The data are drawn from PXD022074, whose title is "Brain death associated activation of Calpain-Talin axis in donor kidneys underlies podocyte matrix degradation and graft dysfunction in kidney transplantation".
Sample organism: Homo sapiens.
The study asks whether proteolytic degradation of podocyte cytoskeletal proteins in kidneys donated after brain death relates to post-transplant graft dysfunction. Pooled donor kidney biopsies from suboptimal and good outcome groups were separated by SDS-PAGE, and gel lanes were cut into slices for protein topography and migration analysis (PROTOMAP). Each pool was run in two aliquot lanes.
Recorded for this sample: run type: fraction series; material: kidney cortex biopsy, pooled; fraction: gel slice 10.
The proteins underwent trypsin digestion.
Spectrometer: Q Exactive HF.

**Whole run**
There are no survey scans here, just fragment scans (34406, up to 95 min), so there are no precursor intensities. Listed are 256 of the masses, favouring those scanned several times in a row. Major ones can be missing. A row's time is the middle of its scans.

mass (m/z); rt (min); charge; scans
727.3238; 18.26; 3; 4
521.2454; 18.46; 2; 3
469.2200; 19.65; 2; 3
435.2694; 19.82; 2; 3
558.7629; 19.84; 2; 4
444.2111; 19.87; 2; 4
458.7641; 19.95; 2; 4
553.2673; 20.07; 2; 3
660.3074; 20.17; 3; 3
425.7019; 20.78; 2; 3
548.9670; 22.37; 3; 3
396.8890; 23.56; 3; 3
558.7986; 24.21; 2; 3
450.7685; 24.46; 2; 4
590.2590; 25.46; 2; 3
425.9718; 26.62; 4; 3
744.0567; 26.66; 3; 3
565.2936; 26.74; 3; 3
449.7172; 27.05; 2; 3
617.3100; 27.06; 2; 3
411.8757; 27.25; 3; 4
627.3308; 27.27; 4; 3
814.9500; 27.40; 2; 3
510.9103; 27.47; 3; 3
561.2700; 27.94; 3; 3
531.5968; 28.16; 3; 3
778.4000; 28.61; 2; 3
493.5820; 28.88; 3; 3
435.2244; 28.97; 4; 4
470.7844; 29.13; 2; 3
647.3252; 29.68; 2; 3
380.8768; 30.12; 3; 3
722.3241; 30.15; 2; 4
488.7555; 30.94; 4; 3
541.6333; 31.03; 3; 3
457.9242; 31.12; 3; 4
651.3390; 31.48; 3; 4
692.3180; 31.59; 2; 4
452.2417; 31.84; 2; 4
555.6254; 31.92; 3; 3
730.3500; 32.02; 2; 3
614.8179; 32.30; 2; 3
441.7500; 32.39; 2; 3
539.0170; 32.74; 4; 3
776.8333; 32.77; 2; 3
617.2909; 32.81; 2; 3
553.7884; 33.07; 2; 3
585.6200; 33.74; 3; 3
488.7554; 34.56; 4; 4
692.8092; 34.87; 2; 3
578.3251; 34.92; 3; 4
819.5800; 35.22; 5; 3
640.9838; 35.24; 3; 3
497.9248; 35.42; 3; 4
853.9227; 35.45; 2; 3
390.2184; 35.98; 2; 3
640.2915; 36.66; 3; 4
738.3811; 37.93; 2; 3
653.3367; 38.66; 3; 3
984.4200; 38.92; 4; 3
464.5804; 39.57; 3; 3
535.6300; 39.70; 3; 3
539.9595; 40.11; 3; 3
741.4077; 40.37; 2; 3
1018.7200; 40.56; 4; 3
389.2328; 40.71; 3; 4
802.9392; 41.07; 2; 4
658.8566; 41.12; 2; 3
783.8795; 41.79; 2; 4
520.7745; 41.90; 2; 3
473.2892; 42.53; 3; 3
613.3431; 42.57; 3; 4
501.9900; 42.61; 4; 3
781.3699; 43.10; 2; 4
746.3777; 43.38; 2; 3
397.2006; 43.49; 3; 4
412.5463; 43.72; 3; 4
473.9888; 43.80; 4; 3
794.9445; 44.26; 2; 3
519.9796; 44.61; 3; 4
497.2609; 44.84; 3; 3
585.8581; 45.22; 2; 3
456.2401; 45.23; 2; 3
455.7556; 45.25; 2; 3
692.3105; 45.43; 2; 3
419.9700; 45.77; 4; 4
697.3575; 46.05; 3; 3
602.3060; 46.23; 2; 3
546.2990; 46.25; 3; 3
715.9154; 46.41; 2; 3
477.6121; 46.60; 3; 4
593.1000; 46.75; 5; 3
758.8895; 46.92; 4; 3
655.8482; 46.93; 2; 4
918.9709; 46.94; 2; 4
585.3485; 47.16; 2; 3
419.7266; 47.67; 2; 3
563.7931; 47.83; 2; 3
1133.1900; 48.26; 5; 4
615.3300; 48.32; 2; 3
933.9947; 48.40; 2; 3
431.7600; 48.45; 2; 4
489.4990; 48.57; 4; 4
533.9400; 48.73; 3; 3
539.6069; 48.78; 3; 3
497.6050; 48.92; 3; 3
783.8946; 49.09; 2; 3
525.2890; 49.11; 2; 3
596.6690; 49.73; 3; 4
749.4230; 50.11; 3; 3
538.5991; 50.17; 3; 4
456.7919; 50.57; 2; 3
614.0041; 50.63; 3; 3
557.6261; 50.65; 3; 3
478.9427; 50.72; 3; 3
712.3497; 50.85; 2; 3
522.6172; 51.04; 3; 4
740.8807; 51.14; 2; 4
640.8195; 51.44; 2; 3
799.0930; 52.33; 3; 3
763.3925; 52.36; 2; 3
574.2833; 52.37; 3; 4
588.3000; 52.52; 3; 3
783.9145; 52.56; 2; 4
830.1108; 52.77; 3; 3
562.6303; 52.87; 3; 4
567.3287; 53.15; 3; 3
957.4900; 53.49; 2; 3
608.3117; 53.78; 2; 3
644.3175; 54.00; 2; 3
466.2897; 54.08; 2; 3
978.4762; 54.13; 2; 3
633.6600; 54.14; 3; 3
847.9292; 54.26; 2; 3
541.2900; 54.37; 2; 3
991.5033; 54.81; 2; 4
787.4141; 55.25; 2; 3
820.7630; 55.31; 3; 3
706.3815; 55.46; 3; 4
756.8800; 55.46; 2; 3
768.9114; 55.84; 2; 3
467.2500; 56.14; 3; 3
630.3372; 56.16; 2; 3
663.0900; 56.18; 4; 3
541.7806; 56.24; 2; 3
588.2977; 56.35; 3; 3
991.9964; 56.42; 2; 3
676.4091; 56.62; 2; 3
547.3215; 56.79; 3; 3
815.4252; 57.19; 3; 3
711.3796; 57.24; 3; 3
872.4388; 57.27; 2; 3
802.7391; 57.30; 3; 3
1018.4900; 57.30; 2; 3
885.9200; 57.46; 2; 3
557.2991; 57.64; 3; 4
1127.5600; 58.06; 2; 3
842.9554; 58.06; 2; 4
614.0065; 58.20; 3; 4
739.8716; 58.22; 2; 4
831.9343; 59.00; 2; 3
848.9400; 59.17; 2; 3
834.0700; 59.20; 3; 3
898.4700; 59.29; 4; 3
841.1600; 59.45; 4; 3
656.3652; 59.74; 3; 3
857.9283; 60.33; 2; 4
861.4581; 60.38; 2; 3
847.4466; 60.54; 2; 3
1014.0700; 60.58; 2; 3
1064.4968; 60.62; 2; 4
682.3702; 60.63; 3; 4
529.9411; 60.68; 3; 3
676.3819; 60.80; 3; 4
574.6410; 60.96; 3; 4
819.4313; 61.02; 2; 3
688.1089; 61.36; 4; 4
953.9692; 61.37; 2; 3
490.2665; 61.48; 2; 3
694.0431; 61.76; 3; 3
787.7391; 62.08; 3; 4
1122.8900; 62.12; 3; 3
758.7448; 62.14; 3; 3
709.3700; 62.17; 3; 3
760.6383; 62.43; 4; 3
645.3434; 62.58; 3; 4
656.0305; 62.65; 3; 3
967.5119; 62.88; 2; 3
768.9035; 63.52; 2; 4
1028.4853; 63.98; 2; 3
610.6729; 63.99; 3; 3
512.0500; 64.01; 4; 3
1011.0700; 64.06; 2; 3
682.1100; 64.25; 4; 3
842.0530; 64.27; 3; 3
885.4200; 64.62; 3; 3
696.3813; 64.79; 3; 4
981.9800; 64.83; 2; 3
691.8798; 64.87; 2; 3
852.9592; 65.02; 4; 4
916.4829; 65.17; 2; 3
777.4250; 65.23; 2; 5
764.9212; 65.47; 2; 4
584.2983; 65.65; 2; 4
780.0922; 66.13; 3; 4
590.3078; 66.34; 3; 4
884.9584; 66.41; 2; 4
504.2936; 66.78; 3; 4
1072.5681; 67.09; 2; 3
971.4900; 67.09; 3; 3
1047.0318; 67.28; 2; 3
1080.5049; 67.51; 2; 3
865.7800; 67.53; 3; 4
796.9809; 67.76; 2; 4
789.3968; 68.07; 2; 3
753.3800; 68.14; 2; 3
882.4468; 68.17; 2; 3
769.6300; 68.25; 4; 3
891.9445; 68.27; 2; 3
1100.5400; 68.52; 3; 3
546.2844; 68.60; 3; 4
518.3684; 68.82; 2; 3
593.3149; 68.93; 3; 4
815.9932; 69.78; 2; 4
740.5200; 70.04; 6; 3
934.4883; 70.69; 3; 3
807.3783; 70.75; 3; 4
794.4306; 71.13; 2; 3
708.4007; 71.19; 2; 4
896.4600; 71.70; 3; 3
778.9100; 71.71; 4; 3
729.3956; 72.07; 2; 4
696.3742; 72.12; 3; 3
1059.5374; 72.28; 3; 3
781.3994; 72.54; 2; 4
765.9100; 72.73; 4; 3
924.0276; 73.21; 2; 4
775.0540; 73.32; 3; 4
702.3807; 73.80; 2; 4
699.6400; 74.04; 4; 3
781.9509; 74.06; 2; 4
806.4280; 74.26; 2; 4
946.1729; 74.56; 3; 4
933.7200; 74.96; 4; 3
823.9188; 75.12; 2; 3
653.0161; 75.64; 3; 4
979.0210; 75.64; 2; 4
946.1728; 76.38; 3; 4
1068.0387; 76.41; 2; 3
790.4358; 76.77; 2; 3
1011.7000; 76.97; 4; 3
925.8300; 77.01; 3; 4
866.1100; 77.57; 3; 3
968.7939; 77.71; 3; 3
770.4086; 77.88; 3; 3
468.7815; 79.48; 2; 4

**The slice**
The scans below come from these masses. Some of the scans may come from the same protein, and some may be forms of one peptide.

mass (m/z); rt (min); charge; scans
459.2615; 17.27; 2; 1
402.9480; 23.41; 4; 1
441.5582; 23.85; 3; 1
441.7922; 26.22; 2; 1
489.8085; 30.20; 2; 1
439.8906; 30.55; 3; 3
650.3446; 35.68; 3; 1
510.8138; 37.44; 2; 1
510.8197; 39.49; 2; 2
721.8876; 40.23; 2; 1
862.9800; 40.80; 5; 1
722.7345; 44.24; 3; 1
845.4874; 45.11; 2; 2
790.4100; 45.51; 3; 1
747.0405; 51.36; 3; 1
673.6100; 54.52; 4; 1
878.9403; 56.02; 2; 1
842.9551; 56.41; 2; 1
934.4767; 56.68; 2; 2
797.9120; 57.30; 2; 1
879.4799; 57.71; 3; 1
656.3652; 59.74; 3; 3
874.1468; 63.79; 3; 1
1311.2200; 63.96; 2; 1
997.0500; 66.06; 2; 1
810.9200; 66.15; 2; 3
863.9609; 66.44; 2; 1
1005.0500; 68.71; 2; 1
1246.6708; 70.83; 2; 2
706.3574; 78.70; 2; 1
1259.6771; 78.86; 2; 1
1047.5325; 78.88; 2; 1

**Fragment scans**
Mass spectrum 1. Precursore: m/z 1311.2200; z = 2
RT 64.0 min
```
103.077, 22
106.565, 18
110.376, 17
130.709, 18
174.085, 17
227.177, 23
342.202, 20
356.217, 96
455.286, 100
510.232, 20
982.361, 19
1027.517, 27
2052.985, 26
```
Matches:
1) LLEVIPSQYSSPTTIATVMNLSKK at M+1 [45%]
2) LLEVIPSQYSSPTTIATVMN(deam)LSKK [10%]
Either deamidation, or the instrument picked a heavier isotope.
Fragment matches (top candidate): 227.18 -> b2+ | 342.20 -> int LEV | 356.22 -> b3+ | 455.29 -> b4+

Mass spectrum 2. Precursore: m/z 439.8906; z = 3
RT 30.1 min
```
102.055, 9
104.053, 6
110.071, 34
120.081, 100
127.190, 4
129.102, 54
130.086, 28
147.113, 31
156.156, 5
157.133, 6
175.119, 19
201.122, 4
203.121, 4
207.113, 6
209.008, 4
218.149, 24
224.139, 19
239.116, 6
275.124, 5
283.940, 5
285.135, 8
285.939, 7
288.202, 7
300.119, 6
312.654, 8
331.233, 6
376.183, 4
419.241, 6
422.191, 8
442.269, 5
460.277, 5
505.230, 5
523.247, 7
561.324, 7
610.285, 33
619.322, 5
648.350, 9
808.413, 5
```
Matches:
1) FHHTFSTEIAK [99%]
Fragment matches: 102.06 -> imm E | 110.07 -> imm H | 120.08 -> imm F | 129.10 -> y1-H2O+ | 130.09 -> y1-NH3+ | 147.11 -> y1+ | 201.12 -> y2-NH3+ | 218.15 -> y2+ | 275.12 -> int HH | 285.14 -> b2+ | 331.23 -> y3+ | 422.19 -> b3+ | 442.27 -> y4-H2O+ | 460.28 -> y4+ | 505.23 -> b4-H2O+ | 523.25 -> b4+ | 561.32 -> y5+ | 648.35 -> y6+

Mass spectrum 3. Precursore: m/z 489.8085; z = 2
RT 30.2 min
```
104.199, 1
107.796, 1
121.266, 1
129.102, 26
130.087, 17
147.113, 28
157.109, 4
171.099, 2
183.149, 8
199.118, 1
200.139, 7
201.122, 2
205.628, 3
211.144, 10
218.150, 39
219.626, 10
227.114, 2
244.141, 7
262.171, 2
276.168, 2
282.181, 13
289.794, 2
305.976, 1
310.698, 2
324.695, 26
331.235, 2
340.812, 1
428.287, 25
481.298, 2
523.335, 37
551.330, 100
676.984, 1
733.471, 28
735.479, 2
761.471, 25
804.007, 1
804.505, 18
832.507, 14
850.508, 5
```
Matches:
1) RSPPIPLAK [99%]
Fragment matches: 129.10 -> y1-H2O+ | 130.09 -> y1-NH3+ | 147.11 -> y1+ | 183.15 -> int PI-CO | 200.14 -> y2-H2O+ | 201.12 -> y2-NH3+ | 211.14 -> int PI | 218.15 -> y2+ | 219.63 -> b4++ | 227.11 -> b2-NH3+ | 244.14 -> b2+ | 276.17 -> b5++ | 282.18 -> int PLA | 324.70 -> b6++ | 331.24 -> y3+ | 428.29 -> y4+ | 481.30 -> prec-NH3++ | 523.34 -> a5+ | 551.33 -> b5+ | 733.47 -> a7+ | 735.48 -> y7+ | 761.47 -> b7+ | 804.51 -> y8-H2O+ | 832.51 -> b8+

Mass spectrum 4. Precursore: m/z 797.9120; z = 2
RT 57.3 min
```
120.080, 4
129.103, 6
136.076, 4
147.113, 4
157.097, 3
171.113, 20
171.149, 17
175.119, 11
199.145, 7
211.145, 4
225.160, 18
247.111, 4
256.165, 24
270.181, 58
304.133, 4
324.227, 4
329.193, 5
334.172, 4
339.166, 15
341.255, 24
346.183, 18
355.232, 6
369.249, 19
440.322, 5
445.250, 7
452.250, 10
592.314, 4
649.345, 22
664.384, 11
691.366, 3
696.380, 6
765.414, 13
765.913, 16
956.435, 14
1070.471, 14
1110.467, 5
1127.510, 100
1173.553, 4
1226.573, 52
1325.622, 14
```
Matches:
1) IGVVVGNC(cam)FGFVGNR [99%]
Fragment matches: 120.08 -> imm F | 129.10 -> int GV-CO | 157.10 -> int GV | 171.11 -> b2+ | 171.15 -> int VV-CO | 175.12 -> y1+ | 199.15 -> int VV | 256.17 -> int GVV | 270.18 -> b3+ | 341.26 -> a4+ | 346.18 -> y3+ | 355.23 -> int GVVV | 369.25 -> b4+ | 445.25 -> y4+ | 592.31 -> y5+ | 649.35 -> y6+ | 956.44 -> y8+ | 1070.47 -> y9+ | 1110.47 -> y10-NH3+ | 1127.51 -> y10+ | 1226.57 -> y11+ | 1325.62 -> y12+

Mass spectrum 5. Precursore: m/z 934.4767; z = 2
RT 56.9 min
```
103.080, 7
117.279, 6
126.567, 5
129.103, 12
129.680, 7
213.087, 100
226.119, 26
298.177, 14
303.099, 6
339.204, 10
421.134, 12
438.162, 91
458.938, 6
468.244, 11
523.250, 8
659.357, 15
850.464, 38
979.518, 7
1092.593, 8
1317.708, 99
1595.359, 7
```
Matches:
1) (pyro)-QNPDIPQLEPSDYLKK [90%]
Fragment matches: 129.10 -> y1-H2O+ | 213.09 -> int PD | 226.12 -> int PQ | 339.20 -> int IPQ | 421.13 -> b4-NH3+ | 438.16 -> b4+ | 468.24 -> int PQLE | 659.36 -> y11++ | 850.46 -> y7+ | 979.52 -> y8+ | 1092.59 -> y9+ | 1317.71 -> y11+

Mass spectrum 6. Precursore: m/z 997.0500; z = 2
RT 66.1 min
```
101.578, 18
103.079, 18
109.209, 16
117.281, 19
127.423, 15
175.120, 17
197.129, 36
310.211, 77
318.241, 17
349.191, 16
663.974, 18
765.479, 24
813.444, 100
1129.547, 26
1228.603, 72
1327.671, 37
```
Matches:
1) (+26)-LGILDKVVNSDPVEEAIR [40%]
Fragment matches: 175.12 -> y1+ | 197.13 -> b2+ | 310.21 -> b3+ | 765.48 -> b7+ | 813.44 -> y7+ | 1129.55 -> y10+ | 1228.60 -> y11+ | 1327.67 -> y12+

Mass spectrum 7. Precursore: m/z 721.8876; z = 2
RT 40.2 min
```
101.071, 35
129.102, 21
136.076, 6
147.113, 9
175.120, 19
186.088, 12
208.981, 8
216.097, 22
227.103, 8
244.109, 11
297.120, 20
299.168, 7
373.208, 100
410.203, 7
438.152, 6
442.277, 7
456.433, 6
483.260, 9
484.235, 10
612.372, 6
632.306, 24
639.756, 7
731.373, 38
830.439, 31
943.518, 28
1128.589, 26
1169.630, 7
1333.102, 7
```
Matches:
1) VSQGQLVVMQPEK [99%]
Fragment matches: 101.07 -> imm Q | 129.10 -> y1-H2O+ | 147.11 -> y1+ | 186.09 -> int QG | 216.10 -> int SQ | 227.10 -> int PE | 299.17 -> int GQL | 373.21 -> y3+ | 483.26 -> y4-H2O+ | 484.24 -> y4-NH3+ | 632.31 -> y5+ | 731.37 -> y6+ | 830.44 -> y7+ | 943.52 -> y8+ | 1128.59 -> y10+

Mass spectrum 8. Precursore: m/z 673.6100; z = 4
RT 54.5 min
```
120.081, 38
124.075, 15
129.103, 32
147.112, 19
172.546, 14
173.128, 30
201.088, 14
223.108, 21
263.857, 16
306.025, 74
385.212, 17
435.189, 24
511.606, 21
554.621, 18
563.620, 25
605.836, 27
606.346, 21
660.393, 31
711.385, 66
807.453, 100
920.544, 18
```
Matches:
1) RLC(cam)NKPIQSLPNM(ox)DSIFSEALLK at M+1 [90%]
Fragment matches: 120.08 -> imm F | 129.10 -> y1-H2O+ | 147.11 -> y1+ | 201.09 -> int EA | 385.21 -> b6++ | 435.19 -> int FSEA | 605.84 -> b10++ | 660.39 -> y6+ | 711.39 -> b12++ | 807.45 -> y7+ | 920.54 -> y8+

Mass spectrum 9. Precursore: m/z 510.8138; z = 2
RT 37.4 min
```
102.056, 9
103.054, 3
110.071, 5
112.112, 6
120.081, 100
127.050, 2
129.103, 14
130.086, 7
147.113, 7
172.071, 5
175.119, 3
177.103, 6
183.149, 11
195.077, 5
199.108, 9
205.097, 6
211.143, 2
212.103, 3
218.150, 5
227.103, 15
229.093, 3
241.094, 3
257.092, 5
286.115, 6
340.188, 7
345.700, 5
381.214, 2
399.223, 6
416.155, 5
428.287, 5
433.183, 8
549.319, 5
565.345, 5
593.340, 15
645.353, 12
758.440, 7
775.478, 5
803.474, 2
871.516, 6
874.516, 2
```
Matches:
1) (ac)-RSPPIPLAK [25%]
Fragment matches: 129.10 -> y1-H2O+ | 130.09 -> y1-NH3+ | 147.11 -> y1+ | 218.15 -> y2+ | 345.70 -> b6++ | 428.29 -> y4+ | 565.35 -> a5+ | 593.34 -> b5+ | 775.48 -> a7+ | 803.47 -> b7+ | 874.52 -> b8+

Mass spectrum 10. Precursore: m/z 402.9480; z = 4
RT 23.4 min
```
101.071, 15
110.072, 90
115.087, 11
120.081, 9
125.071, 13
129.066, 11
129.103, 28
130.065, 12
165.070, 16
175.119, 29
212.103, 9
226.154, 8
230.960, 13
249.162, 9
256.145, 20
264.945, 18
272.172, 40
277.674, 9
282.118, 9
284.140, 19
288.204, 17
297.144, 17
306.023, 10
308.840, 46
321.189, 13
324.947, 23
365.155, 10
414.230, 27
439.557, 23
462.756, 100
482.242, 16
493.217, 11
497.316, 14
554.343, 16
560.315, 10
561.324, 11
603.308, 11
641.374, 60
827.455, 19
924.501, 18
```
Matches:
1) M(ox)QQSGHPWSGPKPR [99%]
Fragment matches: 101.07 -> imm Q | 110.07 -> imm H | 175.12 -> y1+ | 212.10 -> b2-CH4SO+ | 226.15 -> int PK | 249.16 -> y4++ | 256.15 -> int PW-CO | 272.17 -> y2+ | 277.67 -> y5++ | 282.12 -> int SGH | 284.14 -> int PW | 308.84 -> y8+++ | 321.19 -> y6++ | 414.23 -> y7++ | 462.76 -> y8++ | 497.32 -> y4+ | 554.34 -> y5+ | 603.31 -> y11++ | 641.37 -> y6+ | 827.46 -> y7+ | 924.50 -> y8+

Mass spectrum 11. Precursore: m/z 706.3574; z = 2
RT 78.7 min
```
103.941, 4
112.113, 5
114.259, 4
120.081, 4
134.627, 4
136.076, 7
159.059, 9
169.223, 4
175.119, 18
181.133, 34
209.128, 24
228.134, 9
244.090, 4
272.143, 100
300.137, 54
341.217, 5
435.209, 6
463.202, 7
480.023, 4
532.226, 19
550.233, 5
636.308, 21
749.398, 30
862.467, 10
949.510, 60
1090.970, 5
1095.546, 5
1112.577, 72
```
Matches:
1) (+26)-C(cam)LYSLINEAFR [85%]
Fragment matches: 120.08 -> imm F | 136.08 -> imm Y | 159.06 -> a1+ | 175.12 -> y1+ | 228.13 -> int IN | 272.14 -> a2+ | 300.14 -> b2+ | 341.22 -> int LIN | 435.21 -> a3+ | 463.20 -> b3+ | 532.23 -> b4-H2O+ | 550.23 -> b4+ | 636.31 -> y5+ | 749.40 -> y6+ | 862.47 -> y7+ | 949.51 -> y8+ | 1095.55 -> y9-NH3+ | 1112.58 -> y9+

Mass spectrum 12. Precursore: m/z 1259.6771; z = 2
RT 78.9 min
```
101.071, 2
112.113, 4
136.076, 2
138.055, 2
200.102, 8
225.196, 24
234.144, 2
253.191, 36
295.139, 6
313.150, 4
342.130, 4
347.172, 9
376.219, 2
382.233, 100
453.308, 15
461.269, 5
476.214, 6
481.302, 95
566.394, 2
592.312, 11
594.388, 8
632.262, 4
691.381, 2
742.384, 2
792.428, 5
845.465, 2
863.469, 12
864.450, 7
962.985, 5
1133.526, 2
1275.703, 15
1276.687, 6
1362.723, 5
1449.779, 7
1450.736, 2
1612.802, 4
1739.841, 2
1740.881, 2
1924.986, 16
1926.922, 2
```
Matches:
1) (+26)-LLEVIPSQYSSPTTIATVMNLSK [90%]
Fragment matches: 101.07 -> imm Q | 112.11 -> a1+ | 136.08 -> imm Y | 225.20 -> a2+ | 234.14 -> y2+ | 253.19 -> b2+ | 295.14 -> int PSQ-H2O | 313.15 -> int PSQ | 382.23 -> b3+ | 453.31 -> a4+ | 461.27 -> y4+ | 476.21 -> int PSQY | 481.30 -> b4+ | 566.39 -> a5+ | 592.31 -> y5+ | 594.39 -> b5+ | 691.38 -> y6+ | 792.43 -> y7+ | 845.47 -> y8-H2O+ | 863.47 -> y8+ | 962.99 -> y18++ | 1275.70 -> y12+ | 1362.72 -> y13+ | 1449.78 -> y14+ | 1612.80 -> y15+ | 1740.88 -> y16+ | 1924.99 -> y18+

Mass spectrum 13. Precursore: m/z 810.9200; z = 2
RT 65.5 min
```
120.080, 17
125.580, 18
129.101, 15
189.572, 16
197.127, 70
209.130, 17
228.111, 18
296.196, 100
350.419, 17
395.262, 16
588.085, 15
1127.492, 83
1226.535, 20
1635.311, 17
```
Matches:
1) (+26)-IGVVVGNC(cam)FGFVGNR [40%]
Fragment matches: 120.08 -> imm F | 197.13 -> b2+ | 296.20 -> b3+ | 395.26 -> b4+ | 1127.49 -> y10+

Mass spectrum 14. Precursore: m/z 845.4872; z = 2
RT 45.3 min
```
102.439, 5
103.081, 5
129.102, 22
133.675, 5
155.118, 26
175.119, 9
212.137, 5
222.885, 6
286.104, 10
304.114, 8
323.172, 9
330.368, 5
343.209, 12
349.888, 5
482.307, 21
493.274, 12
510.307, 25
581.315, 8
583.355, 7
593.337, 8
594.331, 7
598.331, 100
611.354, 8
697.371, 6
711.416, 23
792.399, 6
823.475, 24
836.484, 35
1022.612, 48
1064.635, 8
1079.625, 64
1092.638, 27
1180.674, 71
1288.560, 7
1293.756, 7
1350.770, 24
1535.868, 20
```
Matches:
1) (+26)-KGQGLTGPTLLPGTPAR [90%]
Fragment matches: 155.12 -> b1+ | 175.12 -> y1+ | 212.14 -> b2+ | 323.17 -> b3-NH3+ | 343.21 -> y3+ | 482.31 -> a5+ | 493.27 -> b5-NH3+ | 510.31 -> b5+ | 581.32 -> y6-NH3+ | 583.36 -> a6+ | 593.34 -> b6-H2O+ | 594.33 -> b6-NH3+ | 598.33 -> y6+ | 611.35 -> b6+ | 711.42 -> y7+ | 836.48 -> prec-H2O++ | 1022.61 -> y10+ | 1079.63 -> y11+ | 1092.64 -> b11+ | 1180.67 -> y12+ | 1293.76 -> y13+ | 1350.77 -> y14+ | 1535.87 -> y16+

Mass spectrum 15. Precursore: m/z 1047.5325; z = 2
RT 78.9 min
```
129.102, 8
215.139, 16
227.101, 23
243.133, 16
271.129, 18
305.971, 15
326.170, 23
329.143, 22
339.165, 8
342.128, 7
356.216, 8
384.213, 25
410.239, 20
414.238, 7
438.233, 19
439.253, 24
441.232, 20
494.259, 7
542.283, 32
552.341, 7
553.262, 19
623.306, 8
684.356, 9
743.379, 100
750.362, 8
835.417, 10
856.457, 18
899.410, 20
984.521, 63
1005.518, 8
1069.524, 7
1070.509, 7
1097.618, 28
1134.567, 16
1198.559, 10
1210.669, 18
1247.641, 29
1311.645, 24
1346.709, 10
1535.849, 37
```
Matches:
1) ELGGVDLVIEAVFEEM(ox)SLK [90%]
Fragment matches: 129.10 -> y1-H2O+ | 215.14 -> a2+ | 243.13 -> b2+ | 329.14 -> int GGVD | 339.17 -> b4-H2O+ | 438.23 -> b5-H2O+ | 494.26 -> y4+ | 553.26 -> b6-H2O+ | 623.31 -> y5+ | 684.36 -> b7+ | 835.42 -> y7-CH4SO+ | 899.41 -> y7+ | 1005.52 -> y9-CH4SO+ | 1069.52 -> y9+ | 1134.57 -> y10-CH4SO+ | 1198.56 -> y10+ | 1247.64 -> y11-CH4SO+ | 1311.65 -> y11+ | 1346.71 -> y12-CH4SO+

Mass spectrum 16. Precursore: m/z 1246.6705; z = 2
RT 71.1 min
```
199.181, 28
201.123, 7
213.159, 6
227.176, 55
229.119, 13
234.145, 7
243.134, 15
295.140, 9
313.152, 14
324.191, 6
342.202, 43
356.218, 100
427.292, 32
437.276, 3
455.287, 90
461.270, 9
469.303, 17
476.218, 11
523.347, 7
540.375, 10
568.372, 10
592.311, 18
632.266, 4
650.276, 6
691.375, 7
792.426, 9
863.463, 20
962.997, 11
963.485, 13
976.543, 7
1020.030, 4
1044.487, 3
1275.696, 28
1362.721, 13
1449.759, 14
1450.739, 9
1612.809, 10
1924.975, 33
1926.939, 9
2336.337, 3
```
Relative to scan 12, this peptide measures about 26.01 Da lighter. Shared peaks include scan 12's y7+, y8+, y12+, y13+, y14+, y15+, y18+ and y18++. Moved by the same mass: scan 12's b2+ to 227.18, b3+ to 356.22, b4+ to 455.29, b5+ to 568.37.
Matches:
1) LLEVIPSQYSSPTTIATVMNLSK [99%]
Fragment matches: 199.18 -> a2+ | 201.12 -> int TV | 213.16 -> int VI | 227.18 -> b2+ | 229.12 -> int EV | 234.15 -> y2+ | 243.13 -> int LE | 295.14 -> int PSQ-H2O | 313.15 -> int PSQ | 324.19 -> int LEV-H2O | 342.20 -> int LEV | 356.22 -> b3+ | 427.29 -> a4+ | 437.28 -> b4-H2O+ | 455.29 -> b4+ | 461.27 -> y4+ | 540.38 -> a5+ | 568.37 -> b5+ | 592.31 -> y5+ | 650.28 -> int PSQYSS | 691.38 -> y6+ | 792.43 -> y7+ | 863.46 -> y8+ | 963.00 -> y18++ | 976.54 -> y9+ | 1275.70 -> y12+ | 1362.72 -> y13+ | 1449.76 -> y14+ | 1612.81 -> y15+ | 1924.98 -> y18+

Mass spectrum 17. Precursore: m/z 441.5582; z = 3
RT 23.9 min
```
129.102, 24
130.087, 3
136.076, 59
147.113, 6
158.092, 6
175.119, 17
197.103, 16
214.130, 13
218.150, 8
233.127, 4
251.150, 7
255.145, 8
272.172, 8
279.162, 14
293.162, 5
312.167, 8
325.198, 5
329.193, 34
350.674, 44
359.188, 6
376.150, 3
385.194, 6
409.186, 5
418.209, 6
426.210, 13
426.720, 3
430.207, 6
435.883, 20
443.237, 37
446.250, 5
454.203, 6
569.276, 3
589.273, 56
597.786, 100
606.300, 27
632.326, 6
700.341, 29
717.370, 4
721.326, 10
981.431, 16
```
Matches:
1) KGRPYDYNGPR [99%]
Fragment matches: 136.08 -> imm Y | 158.09 -> y1-NH3+ | 175.12 -> y1+ | 214.13 -> int GR | 255.15 -> y2-NH3+ | 272.17 -> y2+ | 293.16 -> b5-NH3++ | 312.17 -> y3-NH3+ | 325.20 -> b3-NH3+ | 329.19 -> y3+ | 350.67 -> b6-NH3++ | 359.19 -> b6++ | 376.15 -> int PYD | 426.21 -> y4-NH3+ | 435.88 -> prec-NH3+++ | 443.24 -> y4+ | 569.28 -> y9++ | 589.27 -> y5-NH3+ | 597.79 -> y10++ | 606.30 -> y5+ | 700.34 -> b6-NH3+ | 717.37 -> b6+ | 721.33 -> y6+

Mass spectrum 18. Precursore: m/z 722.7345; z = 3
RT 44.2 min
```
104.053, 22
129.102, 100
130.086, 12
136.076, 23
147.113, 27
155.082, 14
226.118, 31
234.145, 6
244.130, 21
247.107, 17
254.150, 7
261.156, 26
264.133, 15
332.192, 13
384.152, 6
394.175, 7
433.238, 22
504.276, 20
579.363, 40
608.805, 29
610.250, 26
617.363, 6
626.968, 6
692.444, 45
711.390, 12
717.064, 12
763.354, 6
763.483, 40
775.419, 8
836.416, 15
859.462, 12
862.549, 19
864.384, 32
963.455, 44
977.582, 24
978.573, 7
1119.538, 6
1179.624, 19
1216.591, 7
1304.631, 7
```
Matches:
1) (ac)-ARIPVIAVDSDKNQLATANK [80%]
Fragment matches: 129.10 -> y1-H2O+ | 130.09 -> y1-NH3+ | 147.11 -> y1+ | 244.13 -> y2-NH3+ | 261.16 -> y2+ | 332.19 -> y3+ | 433.24 -> y4+ | 504.28 -> y5+ | 579.36 -> b5+ | 617.36 -> y6+ | 692.44 -> b6+ | 711.39 -> b13++ | 717.06 -> prec-NH3+++ | 763.48 -> b7+ | 775.42 -> b14++ | 859.46 -> y8+ | 862.55 -> b8+ | 977.58 -> b9+ | 1179.62 -> b11+ | 1304.63 -> y12+

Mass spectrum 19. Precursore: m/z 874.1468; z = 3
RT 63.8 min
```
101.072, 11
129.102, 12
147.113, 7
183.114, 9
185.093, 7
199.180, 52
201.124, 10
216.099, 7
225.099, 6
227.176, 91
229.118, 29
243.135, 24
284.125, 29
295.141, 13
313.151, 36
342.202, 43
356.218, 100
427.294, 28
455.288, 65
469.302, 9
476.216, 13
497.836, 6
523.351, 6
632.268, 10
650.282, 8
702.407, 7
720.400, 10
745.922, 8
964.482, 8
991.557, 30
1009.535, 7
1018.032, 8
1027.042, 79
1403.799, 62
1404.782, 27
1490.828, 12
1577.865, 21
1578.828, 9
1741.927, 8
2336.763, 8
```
Compared with scan 16, this peptide measures about 128.09 Da heavier. The peaks in common include scan 16's b2+, b3+ and b4+. Moved by the same mass: that scan's y5+ to 720.40 (y6+ here), y8+ to 991.56 (y9+ here), y12+ to 1403.80 (y13+ here), y13+ to 1490.83 (y14+ here), y14+ to 1577.87 (y15+ here).
Matches:
1) LLEVIPSQYSSPTTIATVMNLSKK [90%]
Fragment matches: 101.07 -> imm Q | 129.10 -> y1-H2O+ | 147.11 -> y1+ | 183.11 -> int TV-H2O | 185.09 -> int PS | 199.18 -> a2+ | 201.12 -> int TV | 216.10 -> int SQ | 227.18 -> b2+ | 229.12 -> int EV | 243.14 -> int LE | 295.14 -> int PSQ-H2O | 313.15 -> int PSQ | 342.20 -> int LEV | 356.22 -> b3+ | 427.29 -> a4+ | 455.29 -> b4+ | 476.22 -> int PSQY | 650.28 -> int PSQYSS | 702.41 -> y13++ | 720.40 -> y6+ | 745.92 -> y14++ | 991.56 -> y9+ | 1018.03 -> y19-H2O++ | 1027.04 -> y19++ | 1403.80 -> y13+ | 1490.83 -> y14+ | 1577.87 -> y15+

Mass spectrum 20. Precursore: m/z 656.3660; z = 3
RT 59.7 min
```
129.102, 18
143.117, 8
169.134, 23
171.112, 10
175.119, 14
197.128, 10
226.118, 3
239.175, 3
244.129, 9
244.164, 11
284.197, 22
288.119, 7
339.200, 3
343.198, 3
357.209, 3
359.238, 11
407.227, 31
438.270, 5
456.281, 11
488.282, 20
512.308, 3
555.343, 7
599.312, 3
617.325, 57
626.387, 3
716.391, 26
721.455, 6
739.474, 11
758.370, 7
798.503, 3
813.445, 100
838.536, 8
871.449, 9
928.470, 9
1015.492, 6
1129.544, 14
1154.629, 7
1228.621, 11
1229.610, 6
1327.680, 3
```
Matches:
1) LGILDKVVNSDPVEEAIR [99%]
Fragment matches: 143.12 -> a2+ | 169.13 -> int PV-CO | 171.11 -> b2+ | 175.12 -> y1+ | 197.13 -> int PV | 244.13 -> int DK | 284.20 -> b3+ | 343.20 -> int DKV | 359.24 -> y3+ | 407.23 -> y7++ | 456.28 -> int LDKV | 488.28 -> y4+ | 512.31 -> b5+ | 599.31 -> y5-H2O+ | 617.33 -> y5+ | 716.39 -> y6+ | 721.46 -> b7-H2O+ | 739.47 -> b7+ | 813.45 -> y7+ | 838.54 -> b8+ | 928.47 -> y8+ | 1015.49 -> y9+ | 1129.54 -> y10+ | 1154.63 -> b11+ | 1228.62 -> y11+ | 1327.68 -> y12+

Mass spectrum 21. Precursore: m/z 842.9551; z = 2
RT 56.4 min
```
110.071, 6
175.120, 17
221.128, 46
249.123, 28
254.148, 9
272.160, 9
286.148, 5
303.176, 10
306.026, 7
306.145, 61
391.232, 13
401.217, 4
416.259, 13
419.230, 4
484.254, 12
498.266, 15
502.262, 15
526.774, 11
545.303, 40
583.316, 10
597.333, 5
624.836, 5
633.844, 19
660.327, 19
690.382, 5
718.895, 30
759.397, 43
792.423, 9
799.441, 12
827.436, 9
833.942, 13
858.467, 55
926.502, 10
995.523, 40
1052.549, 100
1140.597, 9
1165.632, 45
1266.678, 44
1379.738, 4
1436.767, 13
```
Matches:
1) TFGLTLGHVVDEIQR [99%]
Fragment matches: 110.07 -> imm H | 175.12 -> y1+ | 221.13 -> a2+ | 249.12 -> b2+ | 254.15 -> int GLT-H2O | 272.16 -> int GLT | 286.15 -> y2-NH3+ | 303.18 -> y2+ | 306.15 -> b3+ | 391.23 -> a4+ | 401.22 -> b4-H2O+ | 416.26 -> y3+ | 419.23 -> b4+ | 498.27 -> y8++ | 502.26 -> b5-H2O+ | 526.77 -> y9++ | 545.30 -> y4+ | 583.32 -> y10++ | 624.84 -> y11-H2O++ | 633.84 -> y11++ | 660.33 -> y5+ | 690.38 -> b7+ | 718.90 -> y13++ | 759.40 -> y6+ | 792.42 -> y14++ | 799.44 -> a8+ | 827.44 -> b8+ | 833.94 -> prec-H2O++ | 858.47 -> y7+ | 926.50 -> b9+ | 995.52 -> y8+ | 1052.55 -> y9+ | 1140.60 -> b11+ | 1165.63 -> y10+ | 1266.68 -> y11+ | 1379.74 -> y12+ | 1436.77 -> y13+

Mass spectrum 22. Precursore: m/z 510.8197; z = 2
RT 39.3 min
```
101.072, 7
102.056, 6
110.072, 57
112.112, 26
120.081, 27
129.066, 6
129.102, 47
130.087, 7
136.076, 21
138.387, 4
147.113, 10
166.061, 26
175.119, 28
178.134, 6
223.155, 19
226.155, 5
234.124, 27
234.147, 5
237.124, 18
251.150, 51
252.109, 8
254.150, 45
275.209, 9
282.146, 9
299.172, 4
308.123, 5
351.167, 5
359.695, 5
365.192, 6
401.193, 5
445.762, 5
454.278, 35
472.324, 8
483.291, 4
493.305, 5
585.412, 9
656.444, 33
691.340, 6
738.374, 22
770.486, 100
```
Matches:
1) LHNALALIR [99%]
Fragment matches: 110.07 -> imm H | 175.12 -> y1+ | 223.16 -> a2+ | 251.15 -> b2+ | 252.11 -> int HN | 299.17 -> int NAL | 365.19 -> b3+ | 445.76 -> y8-NH3++ | 454.28 -> y8++ | 472.32 -> y4+ | 585.41 -> y5+ | 656.44 -> y6+ | 770.49 -> y7+

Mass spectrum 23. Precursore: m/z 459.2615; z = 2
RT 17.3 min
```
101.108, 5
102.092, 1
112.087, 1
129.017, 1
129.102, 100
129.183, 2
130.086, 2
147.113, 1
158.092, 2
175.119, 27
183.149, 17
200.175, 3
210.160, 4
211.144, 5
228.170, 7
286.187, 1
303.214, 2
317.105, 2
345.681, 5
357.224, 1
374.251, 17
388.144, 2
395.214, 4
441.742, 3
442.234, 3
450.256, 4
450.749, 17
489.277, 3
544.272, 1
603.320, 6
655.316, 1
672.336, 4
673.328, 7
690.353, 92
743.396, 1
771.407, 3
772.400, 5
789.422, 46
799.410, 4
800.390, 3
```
Matches:
1) KVSNDAKR [99%]
Fragment matches: 101.11 -> a1+ | 112.09 -> imm R-NH3 | 158.09 -> y1-NH3+ | 175.12 -> y1+ | 200.18 -> a2+ | 210.16 -> b2-H2O+ | 211.14 -> b2-NH3+ | 228.17 -> b2+ | 286.19 -> y2-NH3+ | 303.21 -> y2+ | 345.68 -> y6++ | 357.22 -> y3-NH3+ | 374.25 -> y3+ | 388.14 -> int SNDA | 395.21 -> y7++ | 450.26 -> prec-H2O++ | 450.75 -> prec-NH3++ | 489.28 -> y4+ | 544.27 -> b5+ | 603.32 -> y5+ | 672.34 -> y6-H2O+ | 673.33 -> y6-NH3+ | 690.35 -> y6+ | 771.41 -> y7-H2O+ | 772.40 -> y7-NH3+ | 789.42 -> y7+

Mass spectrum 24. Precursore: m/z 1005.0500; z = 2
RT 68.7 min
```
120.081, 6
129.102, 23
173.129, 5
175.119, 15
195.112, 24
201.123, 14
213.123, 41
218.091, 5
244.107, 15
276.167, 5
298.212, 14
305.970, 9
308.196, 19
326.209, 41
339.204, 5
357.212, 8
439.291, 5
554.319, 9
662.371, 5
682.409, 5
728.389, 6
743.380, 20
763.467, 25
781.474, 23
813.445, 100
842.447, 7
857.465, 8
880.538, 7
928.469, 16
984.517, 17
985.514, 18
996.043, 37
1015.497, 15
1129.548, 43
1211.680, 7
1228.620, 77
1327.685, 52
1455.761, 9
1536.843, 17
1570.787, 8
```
Compared with scan 20, this peptide measures about 42.01 Da heavier. Shared peaks include that scan's y1+, y7+, y8+, y9+, y10+, y11+ and y12+. Moved by the same mass: that scan's b2+ to 213.12, b3+ to 326.21, b5+ to 554.32, b7+ to 781.47, b8+ to 880.54.
Matches:
1) (ac)-LGILDKVVNSDPVEEAIR [80%]
Fragment matches: 175.12 -> y1+ | 195.11 -> b2-H2O+ | 213.12 -> b2+ | 298.21 -> a3+ | 308.20 -> b3-H2O+ | 326.21 -> b3+ | 357.21 -> int LDK | 439.29 -> b4+ | 554.32 -> b5+ | 682.41 -> b6+ | 728.39 -> y13++ | 763.47 -> b7-H2O+ | 781.47 -> b7+ | 813.45 -> y7+ | 842.45 -> y15++ | 880.54 -> b8+ | 928.47 -> y8+ | 996.04 -> prec-H2O++ | 1015.50 -> y9+ | 1129.55 -> y10+ | 1228.62 -> y11+ | 1327.69 -> y12+ | 1455.76 -> y13+ | 1570.79 -> y14+

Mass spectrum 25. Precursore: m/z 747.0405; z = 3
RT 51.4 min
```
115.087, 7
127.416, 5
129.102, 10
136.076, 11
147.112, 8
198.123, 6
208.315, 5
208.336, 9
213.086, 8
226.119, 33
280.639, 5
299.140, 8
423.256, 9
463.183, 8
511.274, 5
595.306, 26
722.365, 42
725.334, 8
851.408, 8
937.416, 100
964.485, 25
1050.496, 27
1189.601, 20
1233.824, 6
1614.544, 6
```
Matches:
1) YYRQNPDIPQLEPSDYLK [90%]
Fragment matches: 129.10 -> y1-H2O+ | 136.08 -> imm Y | 147.11 -> y1+ | 198.12 -> int PQ-CO | 213.09 -> int PD | 226.12 -> int PQ | 299.14 -> a2+ | 423.26 -> y3+ | 463.18 -> int PSDY | 595.31 -> y10++ | 722.37 -> y6+ | 725.33 -> b5+ | 851.41 -> y7+ | 937.42 -> b7+ | 964.49 -> y8+ | 1050.50 -> b8+ | 1189.60 -> y10+

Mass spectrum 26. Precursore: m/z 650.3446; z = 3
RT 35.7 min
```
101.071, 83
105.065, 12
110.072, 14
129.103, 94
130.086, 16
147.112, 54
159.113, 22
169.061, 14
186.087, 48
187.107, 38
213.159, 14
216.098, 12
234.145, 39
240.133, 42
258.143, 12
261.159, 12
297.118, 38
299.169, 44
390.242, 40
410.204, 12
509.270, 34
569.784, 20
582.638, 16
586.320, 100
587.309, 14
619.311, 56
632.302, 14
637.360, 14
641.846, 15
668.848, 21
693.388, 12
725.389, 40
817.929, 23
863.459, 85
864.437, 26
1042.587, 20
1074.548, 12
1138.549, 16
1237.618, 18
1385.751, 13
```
Compared with scan 7, this peptide measures about 506.25 Da heavier. Shared peaks include scan 7's y1+. Moved by the same mass: that scan's y5+ to 1138.55 (y9+ here), y6+ to 1237.62 (y10+ here).
Matches:
1) VSQGQLVVM(ox)QPEKFQSK [99%]
Fragment matches: 101.07 -> imm Q | 129.10 -> y1-H2O+ | 130.09 -> y1-NH3+ | 147.11 -> y1+ | 159.11 -> a2+ | 186.09 -> int QG | 187.11 -> b2+ | 213.16 -> int LV | 216.10 -> int SQ | 234.15 -> y2+ | 240.13 -> int EK-H2O | 258.14 -> int EK | 299.17 -> int GQL | 509.27 -> y4+ | 569.78 -> y9++ | 619.31 -> y10++ | 637.36 -> y5+ | 668.85 -> y11++ | 693.39 -> y12-CH4SO++ | 725.39 -> y12++ | 817.93 -> y14++ | 863.46 -> y7+ | 1074.55 -> y9-CH4SO+ | 1138.55 -> y9+ | 1237.62 -> y10+

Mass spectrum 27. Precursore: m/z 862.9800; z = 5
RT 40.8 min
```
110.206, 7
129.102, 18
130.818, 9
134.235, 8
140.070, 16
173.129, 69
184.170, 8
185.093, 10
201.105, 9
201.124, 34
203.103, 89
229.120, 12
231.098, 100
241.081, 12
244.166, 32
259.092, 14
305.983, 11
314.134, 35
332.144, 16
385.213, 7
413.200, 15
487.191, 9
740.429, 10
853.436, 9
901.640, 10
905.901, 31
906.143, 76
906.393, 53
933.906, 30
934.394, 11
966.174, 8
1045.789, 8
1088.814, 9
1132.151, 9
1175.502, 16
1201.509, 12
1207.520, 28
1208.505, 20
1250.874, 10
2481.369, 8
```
Matches: unassigned

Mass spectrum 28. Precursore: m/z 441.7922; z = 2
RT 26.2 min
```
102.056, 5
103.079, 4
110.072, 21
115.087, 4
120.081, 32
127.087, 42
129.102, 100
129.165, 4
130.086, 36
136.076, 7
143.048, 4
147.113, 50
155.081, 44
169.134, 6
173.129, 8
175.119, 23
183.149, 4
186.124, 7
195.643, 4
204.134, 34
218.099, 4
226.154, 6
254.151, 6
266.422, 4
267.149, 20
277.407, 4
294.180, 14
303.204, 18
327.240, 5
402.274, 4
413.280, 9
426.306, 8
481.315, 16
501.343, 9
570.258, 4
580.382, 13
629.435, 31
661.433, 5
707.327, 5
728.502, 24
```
Matches:
1) GPVKVVVGK [99%]
Fragment matches: 127.09 -> a2+ | 129.10 -> y1-H2O+ | 130.09 -> y1-NH3+ | 147.11 -> y1+ | 155.08 -> b2+ | 186.12 -> y2-H2O+ | 204.13 -> y2+ | 226.15 -> a3+ | 254.15 -> b3+ | 303.20 -> y3+ | 327.24 -> int VKV | 402.27 -> y4+ | 413.28 -> y8++ | 426.31 -> int VKVV | 481.32 -> b5+ | 501.34 -> y5+ | 580.38 -> b6+ | 629.44 -> y6+ | 661.43 -> b7-H2O+ | 728.50 -> y7+

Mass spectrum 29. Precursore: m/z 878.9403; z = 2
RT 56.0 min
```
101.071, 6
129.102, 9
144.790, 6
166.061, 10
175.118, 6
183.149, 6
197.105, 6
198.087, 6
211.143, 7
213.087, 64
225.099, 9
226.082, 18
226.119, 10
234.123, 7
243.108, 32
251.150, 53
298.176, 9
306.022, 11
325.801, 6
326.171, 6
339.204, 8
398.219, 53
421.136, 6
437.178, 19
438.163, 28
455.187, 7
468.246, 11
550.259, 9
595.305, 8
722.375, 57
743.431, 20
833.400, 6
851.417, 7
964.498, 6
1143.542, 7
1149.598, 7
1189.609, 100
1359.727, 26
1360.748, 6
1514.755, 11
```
Compared with scan 25, the neutral mass is about 482.23 Da lighter. The peaks in common include scan 25's y6+, y7+, y8+, y10+ and y10++. Shifted by that mass: that scan's b5+ to 243.11 (b2+ here), b7+ to 455.19 (b4+ here).
Matches:
1) QNPDIPQLEPSDYLK [90%]
Fragment matches: 101.07 -> a1+ | 129.10 -> y1-H2O+ | 183.15 -> int IP-CO | 211.14 -> int IP | 213.09 -> int PD | 225.10 -> b2-H2O+ | 226.08 -> b2-NH3+ | 226.12 -> int PQ | 243.11 -> b2+ | 326.17 -> int PDI | 339.20 -> int IPQ | 437.18 -> b4-H2O+ | 438.16 -> b4-NH3+ | 455.19 -> b4+ | 468.25 -> int PQLE | 550.26 -> b5-H2O+ | 595.31 -> y10++ | 722.38 -> y6+ | 833.40 -> y7-H2O+ | 851.42 -> y7+ | 964.50 -> y8+ | 1189.61 -> y10+ | 1514.76 -> y13+

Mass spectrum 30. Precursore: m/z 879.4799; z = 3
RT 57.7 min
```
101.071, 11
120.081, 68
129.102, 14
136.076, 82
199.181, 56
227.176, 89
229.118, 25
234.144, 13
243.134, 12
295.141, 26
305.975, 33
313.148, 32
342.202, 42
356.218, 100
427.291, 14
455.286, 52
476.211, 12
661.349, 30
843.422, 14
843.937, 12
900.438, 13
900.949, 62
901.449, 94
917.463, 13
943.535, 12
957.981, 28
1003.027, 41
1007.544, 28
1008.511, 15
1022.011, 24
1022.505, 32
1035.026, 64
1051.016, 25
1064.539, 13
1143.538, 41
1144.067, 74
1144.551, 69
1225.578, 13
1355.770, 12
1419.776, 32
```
Compared with scan 19, this peptide measures about 16.00 Da heavier. The peaks in common include scan 19's b2+, b3+ and b4+. Moved by the same mass, divided by the ion's charge: that scan's y9+ to 1007.54, y13+ to 1419.78, y19++ to 1035.03.
Matches:
1) LLEVIPSQYSSPTTIATVM(ox)NLSKK [90%]
Fragment matches: 101.07 -> imm Q | 129.10 -> y1-H2O+ | 136.08 -> imm Y | 199.18 -> a2+ | 227.18 -> b2+ | 295.14 -> int PSQ-H2O | 313.15 -> int PSQ | 342.20 -> int LEV | 356.22 -> b3+ | 427.29 -> a4+ | 455.29 -> b4+ | 476.21 -> int PSQY | 1003.03 -> y19-CH4SO++ | 1007.54 -> y9+ | 1035.03 -> y19++ | 1419.78 -> y13+

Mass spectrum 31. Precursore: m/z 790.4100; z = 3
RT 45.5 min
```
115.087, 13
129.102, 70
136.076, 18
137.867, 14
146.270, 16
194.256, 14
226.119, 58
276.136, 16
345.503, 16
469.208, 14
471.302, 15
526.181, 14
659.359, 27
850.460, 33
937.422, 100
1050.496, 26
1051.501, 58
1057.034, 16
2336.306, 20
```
Matches:
1) YYRQNPDIPQLEPSDYLKK at M+2 [60%]
Fragment matches: 129.10 -> y1-H2O+ | 136.08 -> imm Y | 469.21 -> b7++ | 659.36 -> y11++ | 850.46 -> y7+ | 937.42 -> b7+ | 1050.50 -> b8+ | 1051.50 -> b8+ iso1

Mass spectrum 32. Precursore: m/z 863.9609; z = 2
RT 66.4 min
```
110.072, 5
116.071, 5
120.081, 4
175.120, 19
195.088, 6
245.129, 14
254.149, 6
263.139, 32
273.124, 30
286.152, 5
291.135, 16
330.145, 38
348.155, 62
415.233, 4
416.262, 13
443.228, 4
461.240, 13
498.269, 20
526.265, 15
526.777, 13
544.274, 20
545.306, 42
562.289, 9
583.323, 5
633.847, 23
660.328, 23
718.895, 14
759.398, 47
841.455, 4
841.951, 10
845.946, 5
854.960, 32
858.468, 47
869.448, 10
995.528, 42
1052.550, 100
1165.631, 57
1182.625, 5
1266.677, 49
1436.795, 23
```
Against scan 21, the neutral mass is about 42.01 Da heavier. Shared peaks include that scan's y9+, y9++, y10+, y10++, y11+, y11++, y13+ and y13++. Shifted by that mass: that scan's b2+ to 291.14, b3+ to 348.16, b4+ to 461.24, b8+ to 869.45, b11+ to 1182.63.
Matches:
1) (ac)-TFGLTLGHVVDEIQR [75%]
Fragment matches: 110.07 -> imm H | 116.07 -> a1+ | 120.08 -> imm F | 175.12 -> y1+ | 195.09 -> int GH | 263.14 -> a2+ | 273.12 -> b2-H2O+ | 286.15 -> y2-NH3+ | 291.14 -> b2+ | 330.15 -> b3-H2O+ | 348.16 -> b3+ | 416.26 -> y3+ | 443.23 -> b4-H2O+ | 461.24 -> b4+ | 498.27 -> y8++ | 526.78 -> y9++ | 544.27 -> b5-H2O+ | 545.31 -> y4+ | 562.29 -> b5+ | 583.32 -> y10++ | 633.85 -> y11++ | 660.33 -> y5+ | 718.90 -> y13++ | 759.40 -> y6+ | 841.46 -> y7-NH3+ | 854.96 -> prec-H2O++ | 858.47 -> y7+ | 869.45 -> b8+ | 995.53 -> y8+ | 1052.55 -> y9+ | 1165.63 -> y10+ | 1182.63 -> b11+ | 1266.68 -> y11+ | 1436.80 -> y13+

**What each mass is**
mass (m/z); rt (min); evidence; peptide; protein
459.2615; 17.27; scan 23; KVSNDAKR; PDIA4
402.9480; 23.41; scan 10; M(ox)QQSGHPWSGPKPR; EHHADH
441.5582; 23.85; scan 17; KGRPYDYNGPR; PDIA4
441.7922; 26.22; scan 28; GPVKVVVGK; PDIA4
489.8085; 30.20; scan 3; RSPPIPLAK; PDIA4
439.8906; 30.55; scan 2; FHHTFSTEIAK; PDIA4
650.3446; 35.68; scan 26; VSQGQLVVM(ox)QPEKFQSK; PDIA4
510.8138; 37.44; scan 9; (ac)-RSPPIPLAK (only a guess); PDIA4, if the peptide is right
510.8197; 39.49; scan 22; LHNALALIR; EHHADH
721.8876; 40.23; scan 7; VSQGQLVVMQPEK; PDIA4
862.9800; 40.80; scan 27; unlabelled; -
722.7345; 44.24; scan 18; (ac)-ARIPVIAVDSDKNQLATANK (uncertain); EHHADH, if the peptide is right
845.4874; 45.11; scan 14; (+26)-KGQGLTGPTLLPGTPAR; EHHADH
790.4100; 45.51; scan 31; YYRQNPDIPQLEPSDYLKK at M+2 (uncertain); EHHADH, if the peptide is right
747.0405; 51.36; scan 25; YYRQNPDIPQLEPSDYLK; EHHADH
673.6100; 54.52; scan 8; RLC(cam)NKPIQSLPNM(ox)DSIFSEALLK at M+1; EHHADH
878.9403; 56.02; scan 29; QNPDIPQLEPSDYLK; EHHADH
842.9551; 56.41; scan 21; TFGLTLGHVVDEIQR; EHHADH
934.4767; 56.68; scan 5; (pyro)-QNPDIPQLEPSDYLKK; EHHADH
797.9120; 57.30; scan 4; IGVVVGNC(cam)FGFVGNR; EHHADH
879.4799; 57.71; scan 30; LLEVIPSQYSSPTTIATVM(ox)NLSKK; EHHADH
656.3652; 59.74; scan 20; LGILDKVVNSDPVEEAIR; EHHADH
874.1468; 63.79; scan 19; LLEVIPSQYSSPTTIATVMNLSKK; EHHADH
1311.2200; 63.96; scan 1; LLEVIPSQYSSPTTIATVMNLSKK at M+1 (only a guess); EHHADH, if the peptide is right
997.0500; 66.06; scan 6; (+26)-LGILDKVVNSDPVEEAIR (only a guess); EHHADH, if the peptide is right
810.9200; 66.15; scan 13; (+26)-IGVVVGNC(cam)FGFVGNR (only a guess); EHHADH, if the peptide is right
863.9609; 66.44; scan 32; (ac)-TFGLTLGHVVDEIQR (uncertain); EHHADH, if the peptide is right
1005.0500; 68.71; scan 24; (ac)-LGILDKVVNSDPVEEAIR (uncertain); EHHADH, if the peptide is right
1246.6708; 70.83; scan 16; LLEVIPSQYSSPTTIATVMNLSK; EHHADH
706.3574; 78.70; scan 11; (+26)-C(cam)LYSLINEAFR; EHHADH
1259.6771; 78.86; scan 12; (+26)-LLEVIPSQYSSPTTIATVMNLSK; EHHADH
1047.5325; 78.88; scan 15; ELGGVDLVIEAVFEEM(ox)SLK; EHHADH

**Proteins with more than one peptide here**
- Scans 2, 3, 7, 17, 23, 26 and 28: 7 peptides of Protein disulfide-isomerase A4 (PDIA4, P13667). These scans cover residues 226-234, 260-270, 336-346, 350-366, 401-408 and 525-533 of its 645 residues. Scan 9 may belong here too.
- Scans 4, 5, 8, 10, 11, 12, 14, 15, 16, 19, 20, 21, 22, 25, 29 and 30: 14 peptides of Peroxisomal bifunctional enzyme (EHHADH, Q08426). These scans cover residues 7-15, 71-85, 166-183, 197-219, 351-364, 371-389, 442-465, 469-483, 535-551, 623-633 and 682-700 of its 723 residues. Scans 1, 6, 13, 18, 24, 31 and 32 may belong here too.